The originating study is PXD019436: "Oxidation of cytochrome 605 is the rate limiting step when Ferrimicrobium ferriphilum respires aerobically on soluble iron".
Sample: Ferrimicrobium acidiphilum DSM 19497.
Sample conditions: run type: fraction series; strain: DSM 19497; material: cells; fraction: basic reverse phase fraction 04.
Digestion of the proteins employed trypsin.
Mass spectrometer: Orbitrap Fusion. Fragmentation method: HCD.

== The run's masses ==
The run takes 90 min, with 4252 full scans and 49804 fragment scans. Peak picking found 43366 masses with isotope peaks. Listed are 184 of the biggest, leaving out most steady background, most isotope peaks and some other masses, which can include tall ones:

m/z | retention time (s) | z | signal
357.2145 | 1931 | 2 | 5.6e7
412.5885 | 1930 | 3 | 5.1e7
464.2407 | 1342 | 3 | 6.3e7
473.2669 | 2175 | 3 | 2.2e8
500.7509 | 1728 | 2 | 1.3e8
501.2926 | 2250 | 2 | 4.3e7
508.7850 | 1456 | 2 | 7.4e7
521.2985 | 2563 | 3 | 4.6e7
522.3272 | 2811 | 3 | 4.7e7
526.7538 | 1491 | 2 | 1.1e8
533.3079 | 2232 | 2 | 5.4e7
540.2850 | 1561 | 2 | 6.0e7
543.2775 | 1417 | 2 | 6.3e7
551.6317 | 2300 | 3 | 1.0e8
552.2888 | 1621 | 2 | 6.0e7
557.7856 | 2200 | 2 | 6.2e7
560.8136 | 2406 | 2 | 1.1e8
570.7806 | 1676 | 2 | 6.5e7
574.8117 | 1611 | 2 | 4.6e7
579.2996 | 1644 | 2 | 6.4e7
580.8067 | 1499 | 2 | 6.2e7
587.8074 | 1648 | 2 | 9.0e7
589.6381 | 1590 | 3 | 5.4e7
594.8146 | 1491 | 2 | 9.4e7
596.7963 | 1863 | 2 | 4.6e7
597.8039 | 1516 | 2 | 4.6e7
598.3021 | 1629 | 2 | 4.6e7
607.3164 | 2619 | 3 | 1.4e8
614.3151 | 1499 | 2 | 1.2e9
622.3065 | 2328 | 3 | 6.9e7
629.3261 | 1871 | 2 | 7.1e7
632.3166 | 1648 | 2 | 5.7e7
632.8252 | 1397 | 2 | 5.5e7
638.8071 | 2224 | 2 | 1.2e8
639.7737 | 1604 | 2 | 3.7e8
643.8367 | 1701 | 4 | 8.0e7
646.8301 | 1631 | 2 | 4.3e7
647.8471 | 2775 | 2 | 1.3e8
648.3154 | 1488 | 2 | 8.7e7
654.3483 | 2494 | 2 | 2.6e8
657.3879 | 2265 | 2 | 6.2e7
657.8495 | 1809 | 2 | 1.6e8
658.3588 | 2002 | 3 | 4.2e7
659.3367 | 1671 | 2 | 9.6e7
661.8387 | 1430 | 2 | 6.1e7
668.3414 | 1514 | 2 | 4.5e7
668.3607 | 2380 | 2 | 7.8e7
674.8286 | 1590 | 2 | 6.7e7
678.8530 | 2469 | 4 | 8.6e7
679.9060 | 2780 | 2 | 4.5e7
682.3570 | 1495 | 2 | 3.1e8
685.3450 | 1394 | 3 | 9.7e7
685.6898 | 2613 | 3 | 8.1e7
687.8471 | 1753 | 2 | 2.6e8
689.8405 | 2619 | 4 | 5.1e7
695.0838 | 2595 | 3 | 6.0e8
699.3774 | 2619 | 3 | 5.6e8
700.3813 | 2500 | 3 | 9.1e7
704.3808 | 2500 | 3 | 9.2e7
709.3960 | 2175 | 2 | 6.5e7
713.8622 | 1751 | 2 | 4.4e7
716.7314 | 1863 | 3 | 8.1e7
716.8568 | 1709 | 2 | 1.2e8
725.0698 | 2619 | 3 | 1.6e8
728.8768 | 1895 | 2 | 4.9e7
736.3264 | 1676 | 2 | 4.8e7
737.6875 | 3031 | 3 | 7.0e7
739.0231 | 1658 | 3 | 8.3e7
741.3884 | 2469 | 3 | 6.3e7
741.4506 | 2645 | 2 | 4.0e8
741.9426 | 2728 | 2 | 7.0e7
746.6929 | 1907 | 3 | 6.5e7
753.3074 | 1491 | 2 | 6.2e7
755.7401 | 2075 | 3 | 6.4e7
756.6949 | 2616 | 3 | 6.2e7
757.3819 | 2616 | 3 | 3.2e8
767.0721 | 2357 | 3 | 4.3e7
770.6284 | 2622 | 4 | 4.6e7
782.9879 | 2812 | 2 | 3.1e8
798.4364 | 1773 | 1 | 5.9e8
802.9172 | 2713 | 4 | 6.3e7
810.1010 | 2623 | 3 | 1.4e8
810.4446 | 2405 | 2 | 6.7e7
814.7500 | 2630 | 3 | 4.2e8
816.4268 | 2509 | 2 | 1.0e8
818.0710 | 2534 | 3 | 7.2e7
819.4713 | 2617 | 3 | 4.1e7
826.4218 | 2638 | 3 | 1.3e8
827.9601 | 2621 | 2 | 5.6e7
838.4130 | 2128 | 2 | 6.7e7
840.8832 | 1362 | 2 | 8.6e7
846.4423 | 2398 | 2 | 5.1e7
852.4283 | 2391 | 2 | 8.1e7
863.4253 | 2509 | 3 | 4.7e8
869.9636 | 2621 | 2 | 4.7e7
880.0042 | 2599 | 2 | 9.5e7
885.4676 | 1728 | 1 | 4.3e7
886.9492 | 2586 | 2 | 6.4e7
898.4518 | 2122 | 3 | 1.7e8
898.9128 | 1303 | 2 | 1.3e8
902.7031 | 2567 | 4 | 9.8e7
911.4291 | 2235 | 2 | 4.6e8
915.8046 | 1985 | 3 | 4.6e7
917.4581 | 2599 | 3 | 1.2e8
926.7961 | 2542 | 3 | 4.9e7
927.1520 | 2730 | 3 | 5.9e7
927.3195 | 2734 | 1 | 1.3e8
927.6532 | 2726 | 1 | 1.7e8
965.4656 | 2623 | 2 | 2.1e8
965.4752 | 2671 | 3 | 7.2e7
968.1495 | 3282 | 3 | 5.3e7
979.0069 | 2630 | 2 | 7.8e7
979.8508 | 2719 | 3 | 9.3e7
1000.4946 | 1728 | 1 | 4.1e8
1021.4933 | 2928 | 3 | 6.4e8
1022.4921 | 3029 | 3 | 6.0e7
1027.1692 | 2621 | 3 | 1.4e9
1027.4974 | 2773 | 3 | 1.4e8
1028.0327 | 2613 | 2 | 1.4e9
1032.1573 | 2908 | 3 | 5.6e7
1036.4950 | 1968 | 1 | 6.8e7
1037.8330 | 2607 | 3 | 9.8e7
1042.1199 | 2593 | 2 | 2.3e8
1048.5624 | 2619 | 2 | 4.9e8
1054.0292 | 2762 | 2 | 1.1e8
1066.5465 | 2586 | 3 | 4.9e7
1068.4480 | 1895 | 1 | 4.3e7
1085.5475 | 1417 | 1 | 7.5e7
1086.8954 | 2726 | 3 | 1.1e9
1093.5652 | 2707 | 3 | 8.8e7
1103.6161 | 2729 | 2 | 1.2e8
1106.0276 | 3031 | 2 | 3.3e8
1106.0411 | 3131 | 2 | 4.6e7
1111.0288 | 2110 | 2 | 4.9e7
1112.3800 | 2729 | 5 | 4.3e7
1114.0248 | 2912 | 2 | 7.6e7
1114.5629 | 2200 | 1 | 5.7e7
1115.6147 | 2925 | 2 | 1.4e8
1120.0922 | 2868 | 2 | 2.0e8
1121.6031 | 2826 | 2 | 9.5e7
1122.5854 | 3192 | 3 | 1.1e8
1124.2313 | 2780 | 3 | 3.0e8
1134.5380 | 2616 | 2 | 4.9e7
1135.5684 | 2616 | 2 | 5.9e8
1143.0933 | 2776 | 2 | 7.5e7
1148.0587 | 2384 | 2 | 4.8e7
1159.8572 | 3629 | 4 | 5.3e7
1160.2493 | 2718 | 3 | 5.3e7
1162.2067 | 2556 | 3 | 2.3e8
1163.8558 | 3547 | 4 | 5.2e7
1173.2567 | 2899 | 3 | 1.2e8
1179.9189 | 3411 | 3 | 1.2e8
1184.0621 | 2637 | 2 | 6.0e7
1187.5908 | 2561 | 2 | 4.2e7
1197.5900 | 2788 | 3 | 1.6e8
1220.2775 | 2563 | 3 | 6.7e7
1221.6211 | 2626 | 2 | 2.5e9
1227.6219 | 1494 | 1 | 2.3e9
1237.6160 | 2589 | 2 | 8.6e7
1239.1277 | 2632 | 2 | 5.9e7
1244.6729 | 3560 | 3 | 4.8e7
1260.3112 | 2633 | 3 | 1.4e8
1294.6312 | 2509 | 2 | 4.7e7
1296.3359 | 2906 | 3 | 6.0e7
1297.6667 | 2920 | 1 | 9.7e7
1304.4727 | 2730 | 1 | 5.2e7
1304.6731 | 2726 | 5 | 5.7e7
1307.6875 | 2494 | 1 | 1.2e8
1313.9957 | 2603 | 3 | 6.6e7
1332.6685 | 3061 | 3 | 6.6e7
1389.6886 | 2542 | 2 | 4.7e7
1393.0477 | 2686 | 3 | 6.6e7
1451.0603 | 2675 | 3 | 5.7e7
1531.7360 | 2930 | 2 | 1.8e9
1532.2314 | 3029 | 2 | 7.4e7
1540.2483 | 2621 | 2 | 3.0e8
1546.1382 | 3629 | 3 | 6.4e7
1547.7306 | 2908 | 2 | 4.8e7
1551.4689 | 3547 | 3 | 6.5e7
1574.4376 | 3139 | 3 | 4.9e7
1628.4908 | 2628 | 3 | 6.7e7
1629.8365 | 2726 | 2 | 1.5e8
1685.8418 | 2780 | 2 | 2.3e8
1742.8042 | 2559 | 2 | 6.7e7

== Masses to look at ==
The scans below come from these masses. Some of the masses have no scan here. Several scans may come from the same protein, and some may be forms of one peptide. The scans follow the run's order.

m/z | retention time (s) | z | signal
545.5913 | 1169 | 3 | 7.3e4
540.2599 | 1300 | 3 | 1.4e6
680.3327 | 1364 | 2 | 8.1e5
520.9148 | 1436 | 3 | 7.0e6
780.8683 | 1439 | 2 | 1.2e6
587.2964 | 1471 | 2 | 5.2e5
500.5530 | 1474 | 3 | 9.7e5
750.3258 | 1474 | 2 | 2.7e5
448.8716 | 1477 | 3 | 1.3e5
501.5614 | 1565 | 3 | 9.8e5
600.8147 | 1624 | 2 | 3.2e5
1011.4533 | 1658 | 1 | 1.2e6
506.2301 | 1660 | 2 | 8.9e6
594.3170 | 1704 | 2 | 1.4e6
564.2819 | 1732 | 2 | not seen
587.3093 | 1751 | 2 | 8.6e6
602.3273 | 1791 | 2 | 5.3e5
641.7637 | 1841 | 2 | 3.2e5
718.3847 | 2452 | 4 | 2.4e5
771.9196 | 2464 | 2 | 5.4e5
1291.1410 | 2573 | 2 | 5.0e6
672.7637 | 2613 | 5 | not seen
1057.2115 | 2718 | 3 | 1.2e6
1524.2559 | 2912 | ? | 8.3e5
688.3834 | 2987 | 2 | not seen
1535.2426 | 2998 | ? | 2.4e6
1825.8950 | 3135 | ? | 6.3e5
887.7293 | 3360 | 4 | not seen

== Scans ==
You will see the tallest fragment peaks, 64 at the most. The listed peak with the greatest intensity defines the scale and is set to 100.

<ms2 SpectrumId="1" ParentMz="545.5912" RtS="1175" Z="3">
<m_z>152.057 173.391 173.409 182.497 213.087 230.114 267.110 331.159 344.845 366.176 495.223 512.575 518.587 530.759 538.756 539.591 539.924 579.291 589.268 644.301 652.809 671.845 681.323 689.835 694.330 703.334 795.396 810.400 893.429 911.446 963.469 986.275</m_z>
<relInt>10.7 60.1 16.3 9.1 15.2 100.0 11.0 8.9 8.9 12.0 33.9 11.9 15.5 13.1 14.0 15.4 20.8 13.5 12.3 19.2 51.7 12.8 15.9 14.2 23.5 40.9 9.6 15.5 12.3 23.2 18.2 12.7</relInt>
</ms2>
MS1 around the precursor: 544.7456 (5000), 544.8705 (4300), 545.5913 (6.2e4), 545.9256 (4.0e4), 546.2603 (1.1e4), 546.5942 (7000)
Assignment: LDHEPNRTPPM(ox)TPN
Estimated confidence: strong, 95%
From: DUF1844 domain-containing protein (FEAC_19340, A0A0D8FTR5)
Fragment annotation: y2 at 230.114 | b11++ at 652.809 | b12++ at 703.334 | b4 at 495.223 | b12-H2O++ at 694.330 | y8-H2O at 911.446 | precursor-H2O+++ isotope at 539.924 | b11-NH3++ at 644.301 | b8 at 963.469 | precursor-H2O+++ at 539.591 | y2-NH3 at 213.087 | b10++ at 579.291 | b9++ at 530.759 | b3 at 366.176 | internal-HE at 267.110 | y3 at 331.159

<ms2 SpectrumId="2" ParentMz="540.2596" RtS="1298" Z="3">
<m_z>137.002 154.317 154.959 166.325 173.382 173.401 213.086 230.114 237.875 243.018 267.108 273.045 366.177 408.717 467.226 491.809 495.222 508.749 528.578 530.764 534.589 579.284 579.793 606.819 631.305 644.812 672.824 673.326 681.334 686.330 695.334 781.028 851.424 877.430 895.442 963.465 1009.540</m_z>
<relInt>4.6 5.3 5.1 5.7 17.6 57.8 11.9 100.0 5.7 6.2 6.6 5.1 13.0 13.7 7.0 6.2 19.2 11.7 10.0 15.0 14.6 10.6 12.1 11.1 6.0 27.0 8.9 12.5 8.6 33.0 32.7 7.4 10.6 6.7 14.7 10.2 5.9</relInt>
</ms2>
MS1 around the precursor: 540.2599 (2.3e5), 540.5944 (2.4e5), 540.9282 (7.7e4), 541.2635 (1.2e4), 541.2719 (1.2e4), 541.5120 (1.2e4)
Compared with scan 1, the neutral mass is about 15.99 Da lighter. Recurring here: scan 1's b3, b4, b8, b9++, b10++ and y2. Moved by the same mass, divided by the ion's charge: that scan's b11++ to 644.812, b12++ to 695.334.
Assignment: LDHEPNRTPPMTPN
Estimated confidence: very strong, 99%
From: DUF1844 domain-containing protein (FEAC_19340, A0A0D8FTR5)
Fragment annotation: y2 at 230.114 | b12-H2O++ at 686.330 | b12++ at 695.334 | b11++ at 644.812 | b4 at 495.222 | b9++ at 530.764 | y8-H2O at 895.442 | precursor-NH3+++ at 534.589 | b3 at 366.177 | y2-NH3 at 213.086 | b10++ at 579.284 | b8 at 963.465 | a4 at 467.226 | internal-HE at 267.108

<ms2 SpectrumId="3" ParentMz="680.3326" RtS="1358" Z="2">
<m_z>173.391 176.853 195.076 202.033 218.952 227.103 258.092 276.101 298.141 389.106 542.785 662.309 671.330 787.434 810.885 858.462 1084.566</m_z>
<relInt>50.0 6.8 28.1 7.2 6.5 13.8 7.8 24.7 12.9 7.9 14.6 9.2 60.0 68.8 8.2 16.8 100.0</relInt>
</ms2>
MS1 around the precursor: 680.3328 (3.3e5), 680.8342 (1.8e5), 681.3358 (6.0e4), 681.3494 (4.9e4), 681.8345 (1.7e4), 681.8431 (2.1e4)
Assignment: QM(ox)PEAPSLANSAK
Estimated confidence: strong, 90%
From: Formiminotransferase-cyclodeaminase (FEAC_16140, A0A0D8FTS9)
Fragment annotation: y11 at 1084.566 | y8 at 787.434 | precursor-H2O++ at 671.330 | b2 at 276.101 | y9 at 858.462 | y11++ at 542.785 | internal-PE at 227.103 | internal-PEA at 298.141 | b2-H2O at 258.092

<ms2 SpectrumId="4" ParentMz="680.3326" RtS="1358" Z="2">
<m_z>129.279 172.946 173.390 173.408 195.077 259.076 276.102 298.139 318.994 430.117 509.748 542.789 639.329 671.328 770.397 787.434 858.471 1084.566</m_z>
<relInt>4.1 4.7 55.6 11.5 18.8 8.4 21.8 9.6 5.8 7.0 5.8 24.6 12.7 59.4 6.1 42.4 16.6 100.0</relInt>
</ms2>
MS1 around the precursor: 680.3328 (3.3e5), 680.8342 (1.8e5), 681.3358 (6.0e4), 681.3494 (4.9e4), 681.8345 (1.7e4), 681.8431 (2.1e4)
Same precursor as scan 3 and at about the same time. Shared peaks include scan 3's b2, y8, y9, y11 and y11++.
Assignment: QM(ox)PEAPSLANSAK
Estimated confidence: strong, 90%
From: Formiminotransferase-cyclodeaminase (FEAC_16140, A0A0D8FTS9)
Fragment annotation: y11 at 1084.566 | precursor-H2O++ at 671.328 | y8 at 787.434 | y11++ at 542.789 | b2 at 276.102 | y9 at 858.471 | internal-PEA at 298.139 | b2-NH3 at 259.076

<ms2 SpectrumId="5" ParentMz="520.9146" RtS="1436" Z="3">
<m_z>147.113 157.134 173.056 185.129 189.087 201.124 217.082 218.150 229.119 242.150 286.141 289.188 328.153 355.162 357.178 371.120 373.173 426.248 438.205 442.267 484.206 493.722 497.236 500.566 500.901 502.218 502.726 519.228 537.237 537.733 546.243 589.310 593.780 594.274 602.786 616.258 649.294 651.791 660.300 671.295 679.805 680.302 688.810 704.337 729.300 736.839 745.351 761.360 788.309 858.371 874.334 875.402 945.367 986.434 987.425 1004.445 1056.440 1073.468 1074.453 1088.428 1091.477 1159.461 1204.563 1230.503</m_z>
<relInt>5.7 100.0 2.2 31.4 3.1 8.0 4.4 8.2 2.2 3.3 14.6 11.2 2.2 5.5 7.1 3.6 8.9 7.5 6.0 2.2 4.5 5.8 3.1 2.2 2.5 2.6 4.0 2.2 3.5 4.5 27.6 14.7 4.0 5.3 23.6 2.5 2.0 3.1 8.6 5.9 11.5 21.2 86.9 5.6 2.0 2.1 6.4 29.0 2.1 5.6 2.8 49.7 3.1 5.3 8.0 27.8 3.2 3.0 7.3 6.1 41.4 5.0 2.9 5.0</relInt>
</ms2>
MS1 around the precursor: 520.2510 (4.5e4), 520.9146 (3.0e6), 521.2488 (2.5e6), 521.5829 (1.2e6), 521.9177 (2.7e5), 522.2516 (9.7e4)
Assignment: ALGDLSENGDYHAAK
Estimated confidence: very strong, 99%
From: Transcription elongation factor GreA (greA, A0A0D8FW35)
Fragment annotation: a2 at 157.134 | y13++ at 688.810 | y8 at 875.402 | y10 at 1091.477 | b2 at 185.129 | y7 at 761.360 | y9 at 1004.445 | y10++ at 546.243 | y11++ at 602.786 | y13-NH3++ at 680.302 | y5 at 589.310 | internal-LGD at 286.141 | y13-H2O++ at 679.805 | y3 at 289.188 | internal-GDLS at 373.173 | y12++ at 660.300 | y2 at 218.150 | y9-NH3 at 987.425 | y2-NH3 at 201.124 | y4 at 426.248 | y10-NH3 at 1074.453 | b4 at 357.178 | y14++ at 745.351 | y8++ at 438.205 | y9-H2O++ at 493.722 | y1 at 147.113 | y8-NH3 at 858.371 | y6 at 704.337 | y9-H2O at 986.434 | y11-NH3++ at 594.274 | y10-NH3++ at 537.733 | internal-SE at 217.082 | y9++ at 502.726 | y11-H2O++ at 593.780 | y10-H2O++ at 537.237 | b3 at 242.150 | internal-SE-CO at 189.087 | y14+++ at 497.236 | y12-NH3++ at 651.791 | y10-H2O at 1073.468 | y11 at 1204.563 | internal-DL at 229.119 | internal-GD at 173.056 | y14-NH3++ at 736.839

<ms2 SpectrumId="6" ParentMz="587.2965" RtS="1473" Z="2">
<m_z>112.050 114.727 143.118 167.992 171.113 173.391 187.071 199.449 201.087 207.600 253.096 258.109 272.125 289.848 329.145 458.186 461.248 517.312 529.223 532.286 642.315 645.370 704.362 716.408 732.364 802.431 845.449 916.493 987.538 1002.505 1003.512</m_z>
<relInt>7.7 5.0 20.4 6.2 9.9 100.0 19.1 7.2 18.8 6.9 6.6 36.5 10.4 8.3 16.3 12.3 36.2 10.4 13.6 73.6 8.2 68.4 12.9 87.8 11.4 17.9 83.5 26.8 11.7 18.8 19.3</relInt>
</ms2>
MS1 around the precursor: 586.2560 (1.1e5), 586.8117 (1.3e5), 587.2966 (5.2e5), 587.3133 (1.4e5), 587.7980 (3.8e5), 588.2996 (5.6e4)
Assignment: ADAAEALASAQR
Estimated confidence: very strong, 99%
From: biotin carboxylase (accA1, A0A0D8FYI1)
Fragment annotation: y7 at 716.408 | y8 at 845.449 | y5 at 532.286 | y6 at 645.370 | b3 at 258.109 | y4 at 461.248 | y9 at 916.493 | b2 at 187.071 | internal-AE at 201.087 | b4 at 329.145 | b6 at 529.223 | b5 at 458.186 | y10 at 987.538 | internal-AAE at 272.125 | b7 at 642.315

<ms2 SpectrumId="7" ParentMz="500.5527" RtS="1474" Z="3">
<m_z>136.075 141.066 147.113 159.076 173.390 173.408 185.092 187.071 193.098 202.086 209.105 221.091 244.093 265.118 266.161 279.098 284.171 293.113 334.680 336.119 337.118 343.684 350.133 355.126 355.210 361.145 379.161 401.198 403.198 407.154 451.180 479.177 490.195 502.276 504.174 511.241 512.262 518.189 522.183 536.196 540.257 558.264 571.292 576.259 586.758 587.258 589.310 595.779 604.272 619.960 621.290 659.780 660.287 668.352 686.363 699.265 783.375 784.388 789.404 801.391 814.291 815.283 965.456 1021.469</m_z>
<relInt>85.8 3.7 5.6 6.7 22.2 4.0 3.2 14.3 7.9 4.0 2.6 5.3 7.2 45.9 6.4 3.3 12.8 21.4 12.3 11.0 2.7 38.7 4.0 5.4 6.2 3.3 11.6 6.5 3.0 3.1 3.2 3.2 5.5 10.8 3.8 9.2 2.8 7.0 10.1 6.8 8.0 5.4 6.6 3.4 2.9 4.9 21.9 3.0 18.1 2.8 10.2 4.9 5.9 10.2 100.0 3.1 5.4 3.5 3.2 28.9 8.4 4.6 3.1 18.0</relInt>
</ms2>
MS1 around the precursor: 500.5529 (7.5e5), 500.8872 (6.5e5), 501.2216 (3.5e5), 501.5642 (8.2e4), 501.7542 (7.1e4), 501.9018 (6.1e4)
Assignment: YEGEGYDPSFAHK
Estimated confidence: very strong, 99%
From: SPBc2 prophage-derived glycosyltransferase SunS (sunS2, A0A0D8FQT3)
Fragment annotation: y6 at 686.363 | immonium Y at 136.075 | a2 at 265.118 | y6++ at 343.684 | y7 at 801.391 | y5 at 589.310 | b2 at 293.113 | y11++ at 604.272 | y9 at 1021.469 | internal-EG at 187.071 | y2 at 284.171 | y6-H2O++ at 334.680 | internal-GYD at 336.119 | y4 at 502.276 | y6-H2O at 668.352 | y9++ at 511.241 | b7 at 814.291 | internal-PSFAH at 540.257 | internal-GY-CO at 193.098 | internal-GEG at 244.093 | b5-H2O at 518.189 | b5 at 536.196 | internal-EG-CO at 159.076 | y5-H2O at 571.292 | y7++ at 401.198 | y2-H2O at 266.161 | y3 at 355.210 | y12-NH3++ at 660.287 | y1 at 147.113 | y7-H2O at 783.375 | internal-GY at 221.091 | y12-H2O++ at 659.780 | b3 at 350.133 | internal-YD at 279.098 | internal-PS at 185.092 | a4 at 451.180 | b4 at 479.177 | internal-GEGY at 407.154 | b6 at 699.265 | internal-PSFA at 403.198 | internal-AH at 209.105

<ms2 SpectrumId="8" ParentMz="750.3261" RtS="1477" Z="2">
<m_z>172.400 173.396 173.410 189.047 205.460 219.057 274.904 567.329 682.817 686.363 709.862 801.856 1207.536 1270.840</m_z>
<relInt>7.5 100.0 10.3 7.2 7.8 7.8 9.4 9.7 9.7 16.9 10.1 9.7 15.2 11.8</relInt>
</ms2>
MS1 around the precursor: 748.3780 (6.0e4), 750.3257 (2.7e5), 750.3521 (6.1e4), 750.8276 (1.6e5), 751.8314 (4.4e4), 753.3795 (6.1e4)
Assignment: YEGEGYDPSFAHK
Estimated confidence: weak, 60%
Could also be: something unlisted - weak, 40%
From: SPBc2 prophage-derived glycosyltransferase SunS (sunS2, A0A0D8FQT3), if the peptide is right
Fragment annotation: y6 at 686.363 | y11 at 1207.536

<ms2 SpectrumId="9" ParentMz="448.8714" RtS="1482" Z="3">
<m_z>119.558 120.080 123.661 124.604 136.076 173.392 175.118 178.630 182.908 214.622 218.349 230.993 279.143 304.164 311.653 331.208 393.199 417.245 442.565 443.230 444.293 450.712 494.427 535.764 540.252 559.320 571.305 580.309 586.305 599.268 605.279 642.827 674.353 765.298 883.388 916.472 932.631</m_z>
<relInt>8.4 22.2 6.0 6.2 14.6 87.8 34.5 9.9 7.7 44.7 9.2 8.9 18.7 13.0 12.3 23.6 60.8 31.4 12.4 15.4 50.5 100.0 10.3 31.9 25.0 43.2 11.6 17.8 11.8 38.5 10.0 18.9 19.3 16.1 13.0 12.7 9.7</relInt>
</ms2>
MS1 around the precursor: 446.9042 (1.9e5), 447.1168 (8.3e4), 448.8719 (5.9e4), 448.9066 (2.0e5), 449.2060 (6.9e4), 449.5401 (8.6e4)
Assignment: FGRDEC(cam)YLER
Estimated confidence: very strong, 99%
From: biotin carboxylase (accA1, A0A0D8FYI1)
Fragment annotation: y9++ at 599.268 | y1 at 175.118 | y3 at 417.245 | immonium F at 120.080 | y4 at 580.309 | b6 at 765.298 | immonium Y at 136.076 | y2 at 304.164

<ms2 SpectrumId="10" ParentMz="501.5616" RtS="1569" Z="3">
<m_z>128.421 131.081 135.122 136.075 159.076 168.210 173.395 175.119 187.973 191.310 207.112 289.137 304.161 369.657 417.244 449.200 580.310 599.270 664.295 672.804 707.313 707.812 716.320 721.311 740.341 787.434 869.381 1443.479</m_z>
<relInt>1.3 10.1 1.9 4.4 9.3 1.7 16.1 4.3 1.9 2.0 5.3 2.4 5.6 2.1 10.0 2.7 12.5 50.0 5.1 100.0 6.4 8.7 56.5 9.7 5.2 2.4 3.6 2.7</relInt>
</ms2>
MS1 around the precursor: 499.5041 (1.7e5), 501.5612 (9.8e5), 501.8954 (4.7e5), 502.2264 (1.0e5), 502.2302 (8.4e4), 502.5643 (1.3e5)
Relative to scan 9, this peptide measures about 158.07 Da heavier. The peaks in common include that scan's y1, y2, y3, y4 and y9++.
Assignment: ASFGRDEC(cam)YLER
Estimated confidence: very strong, 99%
From: biotin carboxylase (accA1, A0A0D8FYI1)
Fragment annotation: y10++ at 672.804 | y11++ at 716.320 | y9++ at 599.270 | y4 at 580.310 | a2 at 131.081 | y3 at 417.244 | b2 at 159.076 | y11-NH3++ at 707.812 | y11-H2O++ at 707.313 | y2 at 304.161 | y5 at 740.341 | y10-NH3++ at 664.295 | immonium Y at 136.075 | y1 at 175.119 | y6 at 869.381

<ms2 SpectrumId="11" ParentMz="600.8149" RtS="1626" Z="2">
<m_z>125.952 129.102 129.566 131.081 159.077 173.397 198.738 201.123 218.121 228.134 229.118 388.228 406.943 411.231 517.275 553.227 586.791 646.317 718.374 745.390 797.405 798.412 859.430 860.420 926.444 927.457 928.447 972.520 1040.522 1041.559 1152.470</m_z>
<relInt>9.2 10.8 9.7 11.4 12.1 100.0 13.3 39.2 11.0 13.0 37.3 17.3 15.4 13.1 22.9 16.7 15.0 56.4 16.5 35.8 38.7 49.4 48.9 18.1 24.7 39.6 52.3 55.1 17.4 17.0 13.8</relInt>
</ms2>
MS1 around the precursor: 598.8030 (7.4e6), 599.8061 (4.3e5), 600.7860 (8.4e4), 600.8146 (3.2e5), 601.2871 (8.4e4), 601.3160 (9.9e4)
Assignment: LDILDQEAAGR
Estimated confidence: weak, 50%
Could also be: something unlisted - weak, 50%
From: Xylulose kinase (xylB, A0A0D8FQI2), if the peptide is right
Fragment annotation: y9 at 972.520 | y8 at 859.430 | a2 at 201.123 | b2 at 229.118

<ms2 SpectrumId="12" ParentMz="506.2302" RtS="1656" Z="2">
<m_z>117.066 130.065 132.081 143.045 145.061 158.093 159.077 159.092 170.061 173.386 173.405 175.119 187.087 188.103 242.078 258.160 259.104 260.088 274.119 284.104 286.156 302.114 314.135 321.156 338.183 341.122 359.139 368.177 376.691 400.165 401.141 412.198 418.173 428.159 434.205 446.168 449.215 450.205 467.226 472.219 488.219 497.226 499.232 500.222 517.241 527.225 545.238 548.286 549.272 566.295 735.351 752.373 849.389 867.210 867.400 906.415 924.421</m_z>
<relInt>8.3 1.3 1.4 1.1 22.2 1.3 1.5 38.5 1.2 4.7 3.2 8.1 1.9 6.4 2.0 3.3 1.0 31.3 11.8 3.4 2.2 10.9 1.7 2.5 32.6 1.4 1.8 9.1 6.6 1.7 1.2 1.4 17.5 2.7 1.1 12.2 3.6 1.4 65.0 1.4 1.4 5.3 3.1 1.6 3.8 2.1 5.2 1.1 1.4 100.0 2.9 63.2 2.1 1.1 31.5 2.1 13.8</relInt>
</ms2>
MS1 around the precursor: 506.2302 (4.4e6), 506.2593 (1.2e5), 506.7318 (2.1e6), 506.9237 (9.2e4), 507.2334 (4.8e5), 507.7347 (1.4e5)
Assignment: SGDWVEYR
Estimated confidence: very strong, 99%
From: Transcription elongation factor GreA (greA, A0A0D8FW35)
Fragment annotation: y4 at 566.295 | y3 at 467.226 | y5 at 752.373 | immonium W at 159.092 | y2 at 338.183 | y6 at 867.400 | b3 at 260.088 | b2 at 145.061 | a4 at 418.173 | y7 at 924.421 | b4 at 446.168 | internal-DW-CO at 274.119 | internal-DW at 302.114 | y5-NH3++ at 368.177 | a2 at 117.066 | y1 at 175.119 | y5++ at 376.691 | precursor-H2O++ at 497.226 | b5 at 545.238 | a5 at 517.241 | y3-H2O at 449.215 | internal-WV-CO at 258.160 | y5-NH3 at 735.351 | b4-H2O at 428.159 | y2-NH3 at 321.156 | internal-WV at 286.156 | y7-H2O at 906.415 | y6-H2O at 849.389 | b5-H2O at 527.225 | b3-H2O at 242.078 | y4-NH3 at 549.272 | y1-NH3 at 158.093 | y6++ at 434.205 | y4-H2O at 548.286

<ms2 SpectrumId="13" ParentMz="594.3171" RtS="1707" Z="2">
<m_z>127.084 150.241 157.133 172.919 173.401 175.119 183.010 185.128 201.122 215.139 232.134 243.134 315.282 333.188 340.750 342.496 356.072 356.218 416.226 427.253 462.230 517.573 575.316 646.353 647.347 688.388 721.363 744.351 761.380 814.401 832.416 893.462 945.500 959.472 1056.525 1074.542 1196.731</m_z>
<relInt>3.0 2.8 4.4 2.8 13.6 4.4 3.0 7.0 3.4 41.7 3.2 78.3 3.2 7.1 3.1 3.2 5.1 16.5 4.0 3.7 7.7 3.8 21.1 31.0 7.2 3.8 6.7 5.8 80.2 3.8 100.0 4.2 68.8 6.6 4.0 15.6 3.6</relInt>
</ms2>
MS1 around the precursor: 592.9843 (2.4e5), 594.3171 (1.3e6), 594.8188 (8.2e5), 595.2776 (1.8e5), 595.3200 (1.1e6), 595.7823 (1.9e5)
Assignment: IEIAN(deam)AIESAR
Estimated confidence: very strong, 99%
From: Transcription elongation factor GreA (greA, A0A0D8FW35)
Fragment annotation: y8 at 832.416 | y7 at 761.380 | b2 at 243.134 | y9 at 945.500 | a2 at 215.139 | y6 at 646.353 | y5 at 575.316 | b3 at 356.218 | y10 at 1074.542 | y4 at 462.230 | y3 at 333.188 | internal-IA at 185.128 | y7-NH3 at 744.351 | y1 at 175.119 | internal-IA-CO at 157.133 | y10-H2O at 1056.525 | y8-H2O at 814.401 | b4 at 427.253

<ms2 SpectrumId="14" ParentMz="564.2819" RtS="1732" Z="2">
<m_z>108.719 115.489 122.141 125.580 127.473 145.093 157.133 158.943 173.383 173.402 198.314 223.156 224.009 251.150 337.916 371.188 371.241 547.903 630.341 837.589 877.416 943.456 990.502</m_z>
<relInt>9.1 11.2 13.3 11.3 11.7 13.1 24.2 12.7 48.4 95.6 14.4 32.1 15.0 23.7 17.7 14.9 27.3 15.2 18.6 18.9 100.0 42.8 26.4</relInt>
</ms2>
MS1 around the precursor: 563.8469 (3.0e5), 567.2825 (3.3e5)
Assignment: HLWMHFTR
Estimated confidence: strong, 90%
From: L-lysine--8-amino-7-oxononanoate transaminase (bioK1, A0A0D8FYE0)
Fragment annotation: y6 at 877.416 | a2 at 223.156 | y7 at 990.502 | b2 at 251.150

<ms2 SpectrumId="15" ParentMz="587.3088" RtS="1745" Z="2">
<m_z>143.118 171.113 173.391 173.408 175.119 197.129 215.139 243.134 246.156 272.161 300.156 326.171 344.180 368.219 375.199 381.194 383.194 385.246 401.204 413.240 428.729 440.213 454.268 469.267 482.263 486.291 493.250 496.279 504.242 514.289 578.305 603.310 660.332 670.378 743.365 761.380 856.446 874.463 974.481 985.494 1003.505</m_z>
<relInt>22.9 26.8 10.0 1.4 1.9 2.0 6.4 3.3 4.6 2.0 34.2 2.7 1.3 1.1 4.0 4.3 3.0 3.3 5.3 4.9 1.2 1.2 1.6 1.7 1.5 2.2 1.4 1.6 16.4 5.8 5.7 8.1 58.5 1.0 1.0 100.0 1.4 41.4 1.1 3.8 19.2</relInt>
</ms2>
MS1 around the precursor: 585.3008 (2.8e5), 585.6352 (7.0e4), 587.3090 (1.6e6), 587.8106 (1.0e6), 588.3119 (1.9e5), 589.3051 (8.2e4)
Assignment: GLEITGVEEAR
Estimated confidence: very strong, 99%
From: Phosphoribosylamine--glycine ligase (purD, A0A0D8FVE0)
Fragment annotation: y7 at 761.380 | y6 at 660.332 | y8 at 874.463 | b3 at 300.156 | b2 at 171.113 | a2 at 143.118 | y9 at 1003.505 | y4 at 504.242 | y5 at 603.310 | internal-IT at 215.139 | b5 at 514.289 | precursor-H2O++ at 578.305 | internal-EITG at 401.204 | b4 at 413.240 | y2 at 246.156 | y7++ at 381.194 | y3 at 375.199 | y9-H2O at 985.494 | internal-LE at 243.134 | a4 at 385.246 | internal-EIT-H2O at 326.171 | a5 at 486.291 | a3 at 272.161 | internal-IT-H2O at 197.129 | y1 at 175.119 | b5-H2O at 496.279 | y9-H2O++ at 493.250 | y8-H2O at 856.446 | internal-EIT at 344.180 | y8-H2O++ at 428.729 | b7 at 670.378 | y7-H2O at 743.365

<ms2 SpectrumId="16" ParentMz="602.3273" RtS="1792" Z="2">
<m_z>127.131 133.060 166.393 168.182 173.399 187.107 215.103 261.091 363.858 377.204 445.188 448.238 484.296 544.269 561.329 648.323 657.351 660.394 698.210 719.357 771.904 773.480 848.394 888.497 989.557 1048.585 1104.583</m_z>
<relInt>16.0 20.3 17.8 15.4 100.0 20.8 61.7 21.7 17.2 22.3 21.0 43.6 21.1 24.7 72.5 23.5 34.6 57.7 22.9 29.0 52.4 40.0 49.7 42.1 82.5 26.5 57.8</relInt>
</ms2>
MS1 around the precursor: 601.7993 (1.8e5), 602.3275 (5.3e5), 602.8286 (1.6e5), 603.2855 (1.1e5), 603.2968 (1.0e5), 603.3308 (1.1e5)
Assignment: VDTDLVIAETK
Estimated confidence: very strong, 99%
From: Ribosome-recycling factor (frr, A0A0D8FWE9)
Fragment annotation: y9 at 989.557 | y5 at 561.329 | b2 at 215.103 | y10 at 1104.583 | y6 at 660.394 | y4 at 448.238 | y8 at 888.497 | y7 at 773.480 | b5 at 544.269 | y3 at 377.204 | a2 at 187.107

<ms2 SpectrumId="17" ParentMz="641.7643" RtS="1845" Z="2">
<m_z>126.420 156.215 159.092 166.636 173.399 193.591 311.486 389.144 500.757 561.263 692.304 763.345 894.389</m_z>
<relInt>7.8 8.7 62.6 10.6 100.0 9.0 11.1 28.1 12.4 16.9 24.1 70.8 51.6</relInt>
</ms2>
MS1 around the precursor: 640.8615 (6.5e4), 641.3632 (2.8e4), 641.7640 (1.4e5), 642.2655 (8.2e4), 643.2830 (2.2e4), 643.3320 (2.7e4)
Assignment: SDWMAMEQER
Estimated confidence: strong, 90%
From: Peptide chain release factor 3 (prfC, A0A0D8FVX0)
Fragment annotation: y6 at 763.345 | immonium W at 159.092 | y7 at 894.389 | b3 at 389.144 | y5 at 692.304 | y4 at 561.263

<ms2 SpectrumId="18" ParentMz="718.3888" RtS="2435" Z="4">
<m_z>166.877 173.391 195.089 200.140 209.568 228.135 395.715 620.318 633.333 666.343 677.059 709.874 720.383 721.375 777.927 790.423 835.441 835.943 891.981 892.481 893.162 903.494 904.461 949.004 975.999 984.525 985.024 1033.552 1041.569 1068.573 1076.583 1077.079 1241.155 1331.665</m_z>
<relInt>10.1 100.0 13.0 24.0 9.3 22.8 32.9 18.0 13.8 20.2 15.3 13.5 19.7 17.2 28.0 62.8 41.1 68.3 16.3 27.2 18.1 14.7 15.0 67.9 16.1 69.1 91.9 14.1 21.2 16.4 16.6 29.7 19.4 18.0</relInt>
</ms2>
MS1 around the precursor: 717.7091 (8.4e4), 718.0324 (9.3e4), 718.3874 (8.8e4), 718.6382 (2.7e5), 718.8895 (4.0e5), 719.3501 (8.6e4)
Assignment: GHPVSAAVALANLDIFERDQLLEHVR
Estimated confidence: strong, 90%
From: L-lysine--8-amino-7-oxononanoate transaminase (bioK1, A0A0D8FYE0)
Fragment annotation: y16++ isotope at 985.024 | y16++ at 984.525 | y13++ isotope at 835.943 | y15++ at 949.004 | b9 at 790.423 | y13++ at 835.441 | b9++ at 395.715 | y18++ isotope at 1077.079 | y12++ at 777.927 | y14++ isotope at 892.481 | internal-NL-CO at 200.140 | internal-NL at 228.135 | b7 at 620.318 | y18++ at 1076.583 | y14++ at 891.981 | b2 at 195.089

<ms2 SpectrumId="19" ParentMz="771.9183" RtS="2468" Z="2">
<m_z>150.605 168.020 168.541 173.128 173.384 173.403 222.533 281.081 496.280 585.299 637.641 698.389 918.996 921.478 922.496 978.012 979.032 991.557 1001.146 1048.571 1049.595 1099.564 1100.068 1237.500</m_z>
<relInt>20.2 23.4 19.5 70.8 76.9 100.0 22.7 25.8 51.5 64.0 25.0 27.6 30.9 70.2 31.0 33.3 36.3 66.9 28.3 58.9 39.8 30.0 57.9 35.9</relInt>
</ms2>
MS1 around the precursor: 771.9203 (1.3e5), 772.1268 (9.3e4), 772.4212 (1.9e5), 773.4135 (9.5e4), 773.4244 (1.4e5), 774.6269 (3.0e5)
Assignment: FLSFGPPVIPEPSR
Estimated confidence: strong, 85%
Could also be: something unlisted - very weak, 15%
From: Xylulose kinase (xylB, A0A0D8FQI2)
Fragment annotation: y9 at 991.557 | y5 at 585.299 | y10 at 1048.571 | y9++ at 496.280 | y6 at 698.389

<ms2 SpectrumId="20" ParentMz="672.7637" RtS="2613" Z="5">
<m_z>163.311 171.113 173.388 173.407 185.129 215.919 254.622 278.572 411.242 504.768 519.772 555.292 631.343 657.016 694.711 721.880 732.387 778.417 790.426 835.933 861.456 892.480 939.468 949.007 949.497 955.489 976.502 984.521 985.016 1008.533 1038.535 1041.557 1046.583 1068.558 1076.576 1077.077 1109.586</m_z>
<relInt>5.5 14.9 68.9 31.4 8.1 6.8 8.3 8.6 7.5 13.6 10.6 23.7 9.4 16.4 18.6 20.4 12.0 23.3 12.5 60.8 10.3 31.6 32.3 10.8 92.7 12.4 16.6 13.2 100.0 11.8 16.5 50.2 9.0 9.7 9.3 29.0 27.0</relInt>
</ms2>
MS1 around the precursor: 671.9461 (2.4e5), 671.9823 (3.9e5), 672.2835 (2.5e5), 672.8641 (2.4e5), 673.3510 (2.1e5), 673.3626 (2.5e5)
Relative to scan 18, the neutral mass is about 489.26 Da heavier. Recurring here: that scan's y15++, y16++ and y18++. Moved by the same mass: that scan's b7 to 1109.586 (b12 here).
Assignment: GITFAGHPVSAAVALANLDIFERDQLLEHVR
Estimated confidence: weak, 60%
Could also be: something unlisted - weak, 40%
From: L-lysine--8-amino-7-oxononanoate transaminase (bioK1, A0A0D8FYE0), if the peptide is right
Fragment annotation: b10-H2O at 949.497 | b12 at 1109.586 | b12++ at 555.292 | b11 at 1038.535 | b2 at 171.113 | y16++ at 984.521 | y15++ at 949.007 | b11++ at 519.772 | b14-H2O++ at 631.343 | y18++ at 1076.576 | y3 at 411.242

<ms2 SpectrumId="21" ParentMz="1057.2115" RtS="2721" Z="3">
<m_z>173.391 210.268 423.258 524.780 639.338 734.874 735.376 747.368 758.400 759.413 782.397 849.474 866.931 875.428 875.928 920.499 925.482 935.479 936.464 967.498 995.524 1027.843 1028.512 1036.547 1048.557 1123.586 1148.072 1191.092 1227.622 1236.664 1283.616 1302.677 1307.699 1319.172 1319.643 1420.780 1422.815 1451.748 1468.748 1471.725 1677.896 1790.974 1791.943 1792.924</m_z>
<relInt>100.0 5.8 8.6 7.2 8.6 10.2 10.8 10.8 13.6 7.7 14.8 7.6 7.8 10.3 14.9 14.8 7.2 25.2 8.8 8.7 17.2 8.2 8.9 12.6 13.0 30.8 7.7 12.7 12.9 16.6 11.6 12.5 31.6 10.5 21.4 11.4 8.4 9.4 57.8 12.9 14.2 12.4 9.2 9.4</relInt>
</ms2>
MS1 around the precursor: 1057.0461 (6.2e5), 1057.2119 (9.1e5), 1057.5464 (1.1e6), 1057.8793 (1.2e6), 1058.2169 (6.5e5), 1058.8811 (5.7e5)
Assignment: ILM(ox)HQPLAQMQGQAADIAIQAEQIMYLK
Estimated confidence: strong, 90%
From: ATP-dependent Clp protease proteolytic subunit (clpP1, A0A0D8FVW7)
Fragment annotation: y11 at 1307.699 | y9 at 1123.586 | y8 at 995.524 | y10 at 1236.664 | b16++ isotope at 875.928 | b14++ at 782.397 | b8 at 920.499 | y15 at 1677.896 | b9 at 1048.557 | y12 at 1420.780 | b16++ at 875.428 | b18++ at 967.498 | b5 at 639.338 | y3 at 423.258 | y13-H2O++ at 759.413 | b7 at 849.474 | b9++ at 524.780

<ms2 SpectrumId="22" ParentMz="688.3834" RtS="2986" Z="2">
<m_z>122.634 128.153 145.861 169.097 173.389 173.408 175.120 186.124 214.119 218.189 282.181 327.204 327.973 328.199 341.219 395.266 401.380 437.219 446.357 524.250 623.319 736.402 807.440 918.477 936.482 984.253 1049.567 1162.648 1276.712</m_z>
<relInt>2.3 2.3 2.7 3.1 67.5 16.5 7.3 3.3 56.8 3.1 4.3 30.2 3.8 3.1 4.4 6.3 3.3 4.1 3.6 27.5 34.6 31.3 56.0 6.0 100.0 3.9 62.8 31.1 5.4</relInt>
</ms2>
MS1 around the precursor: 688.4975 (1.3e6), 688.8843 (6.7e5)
Assignment: VNLLQ(deam)ALVSFDR
Estimated confidence: very strong, 99%
From: Putative multidrug export ATP-binding/permease protein (FEAC_07500, A0A0D8FXD9)
Fragment annotation: y8 at 936.482 | y9 at 1049.567 | b2 at 214.119 | y7 at 807.440 | y5 at 623.319 | y6 at 736.402 | y10 at 1162.648 | b3 at 327.204 | y4 at 524.250 | y1 at 175.120 | y8-H2O at 918.477 | internal-NLL at 341.219 | y3 at 437.219 | a2 at 186.124

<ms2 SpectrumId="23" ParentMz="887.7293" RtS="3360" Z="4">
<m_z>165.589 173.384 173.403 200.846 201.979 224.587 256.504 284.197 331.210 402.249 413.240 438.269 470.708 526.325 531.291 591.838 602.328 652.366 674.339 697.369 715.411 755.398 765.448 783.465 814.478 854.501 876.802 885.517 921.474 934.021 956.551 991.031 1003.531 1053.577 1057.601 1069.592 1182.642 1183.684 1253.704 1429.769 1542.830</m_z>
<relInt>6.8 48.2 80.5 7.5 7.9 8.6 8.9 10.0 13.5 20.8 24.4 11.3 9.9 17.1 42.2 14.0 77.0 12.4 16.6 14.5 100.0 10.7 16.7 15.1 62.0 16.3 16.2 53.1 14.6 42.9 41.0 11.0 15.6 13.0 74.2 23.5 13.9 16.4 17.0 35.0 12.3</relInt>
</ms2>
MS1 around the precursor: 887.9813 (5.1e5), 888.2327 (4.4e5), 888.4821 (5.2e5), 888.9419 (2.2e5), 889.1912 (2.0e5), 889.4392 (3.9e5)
Assignment: VALEIGSIASQLAEQGNPNLIGDSITAAVLAEAGVR
Estimated confidence: very strong, 99%
From: Formiminotransferase-cyclodeaminase (FEAC_16140, A0A0D8FTS9)
Fragment annotation: y7 at 715.411 | y6 at 602.328 | y11 at 1057.601 | y8 at 814.478 | y9 at 885.517 | y19++ at 934.021 | y5 at 531.291 | y10 at 956.551 | y15 at 1429.769 | b4 at 413.240 | b11 at 1069.592 | y4 at 402.249 | b5 at 526.325 | b13 at 1253.704 | b8-H2O at 765.448 | b9 at 854.501 | b8 at 783.465 | y3 at 331.210 | b7-H2O at 652.366 | internal-PNLI at 438.269 | b3 at 284.197

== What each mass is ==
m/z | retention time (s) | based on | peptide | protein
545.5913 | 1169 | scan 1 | LDHEPNRTPPM(ox)TPN | DUF1844 domain-containing protein (A0A0D8FTR5)
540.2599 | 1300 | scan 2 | LDHEPNRTPPMTPN | DUF1844 domain-containing protein (A0A0D8FTR5)
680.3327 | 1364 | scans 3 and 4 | QM(ox)PEAPSLANSAK | Formiminotransferase-cyclodeaminase (A0A0D8FTS9)
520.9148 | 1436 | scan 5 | ALGDLSENGDYHAAK | greA
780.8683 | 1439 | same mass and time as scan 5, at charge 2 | ALGDLSENGDYHAAK | greA
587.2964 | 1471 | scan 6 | ADAAEALASAQR | accA1
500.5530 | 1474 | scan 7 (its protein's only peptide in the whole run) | YEGEGYDPSFAHK | sunS2 (rests on one peptide)
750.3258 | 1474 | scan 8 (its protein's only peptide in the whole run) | YEGEGYDPSFAHK (uncertain) | sunS2, if the peptide is right (rests on one peptide)
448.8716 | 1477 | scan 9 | FGRDEC(cam)YLER | accA1
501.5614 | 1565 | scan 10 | ASFGRDEC(cam)YLER | accA1
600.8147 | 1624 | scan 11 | LDILDQEAAGR (uncertain) | xylB, if the peptide is right
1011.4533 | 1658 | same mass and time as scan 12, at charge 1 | SGDWVEYR | greA
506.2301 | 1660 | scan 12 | SGDWVEYR | greA
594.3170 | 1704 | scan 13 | IEIAN(deam)AIESAR | greA
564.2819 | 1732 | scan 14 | HLWMHFTR | bioK1
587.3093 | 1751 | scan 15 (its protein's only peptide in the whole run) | GLEITGVEEAR | purD (rests on one peptide)
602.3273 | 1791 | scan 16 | VDTDLVIAETK | frr
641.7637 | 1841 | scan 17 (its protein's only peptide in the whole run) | SDWMAMEQER | prfC (rests on one peptide)
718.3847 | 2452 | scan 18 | GHPVSAAVALANLDIFERDQLLEHVR | bioK1
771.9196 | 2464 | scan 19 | FLSFGPPVIPEPSR | xylB
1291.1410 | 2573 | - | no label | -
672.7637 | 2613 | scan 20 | GITFAGHPVSAAVALANLDIFERDQLLEHVR (uncertain) | bioK1, if the peptide is right
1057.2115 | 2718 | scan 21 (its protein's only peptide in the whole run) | ILM(ox)HQPLAQMQGQAADIAIQAEQIMYLK | clpP1 (rests on one peptide)
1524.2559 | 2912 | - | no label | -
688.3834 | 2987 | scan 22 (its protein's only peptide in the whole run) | VNLLQ(deam)ALVSFDR | Putative multidrug export ATP-binding/permease protein (A0A0D8FXD9) (rests on one peptide)
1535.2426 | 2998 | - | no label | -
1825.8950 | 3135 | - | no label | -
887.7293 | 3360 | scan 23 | VALEIGSIASQLAEQGNPNLIGDSITAAVLAEAGVR | Formiminotransferase-cyclodeaminase (A0A0D8FTS9)

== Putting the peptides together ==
- Scans 3, 4 and 23: 2 peptides of Formiminotransferase-cyclodeaminase (FEAC_16140, A0A0D8FTS9). These scans cover residues 61-73 and 129-164 of its 210 residues.
- Scans 5, 12 and 13: 3 peptides of Transcription elongation factor GreA (greA, A0A0D8FW35). These scans cover residues 30-55 and 137-144 of its 160 residues.
- Scans 6, 9 and 10: 3 peptides of biotin carboxylase (accA1, A0A0D8FYI1). These scans cover residues 175-186 and 190-201 of its 589 residues.
- Scans 14 and 18: 2 peptides of L-lysine--8-amino-7-oxononanoate transaminase (bioK1, A0A0D8FYE0). These scans cover residues 13-20 and 320-345 of its 453 residues. Scan 20 may belong here too.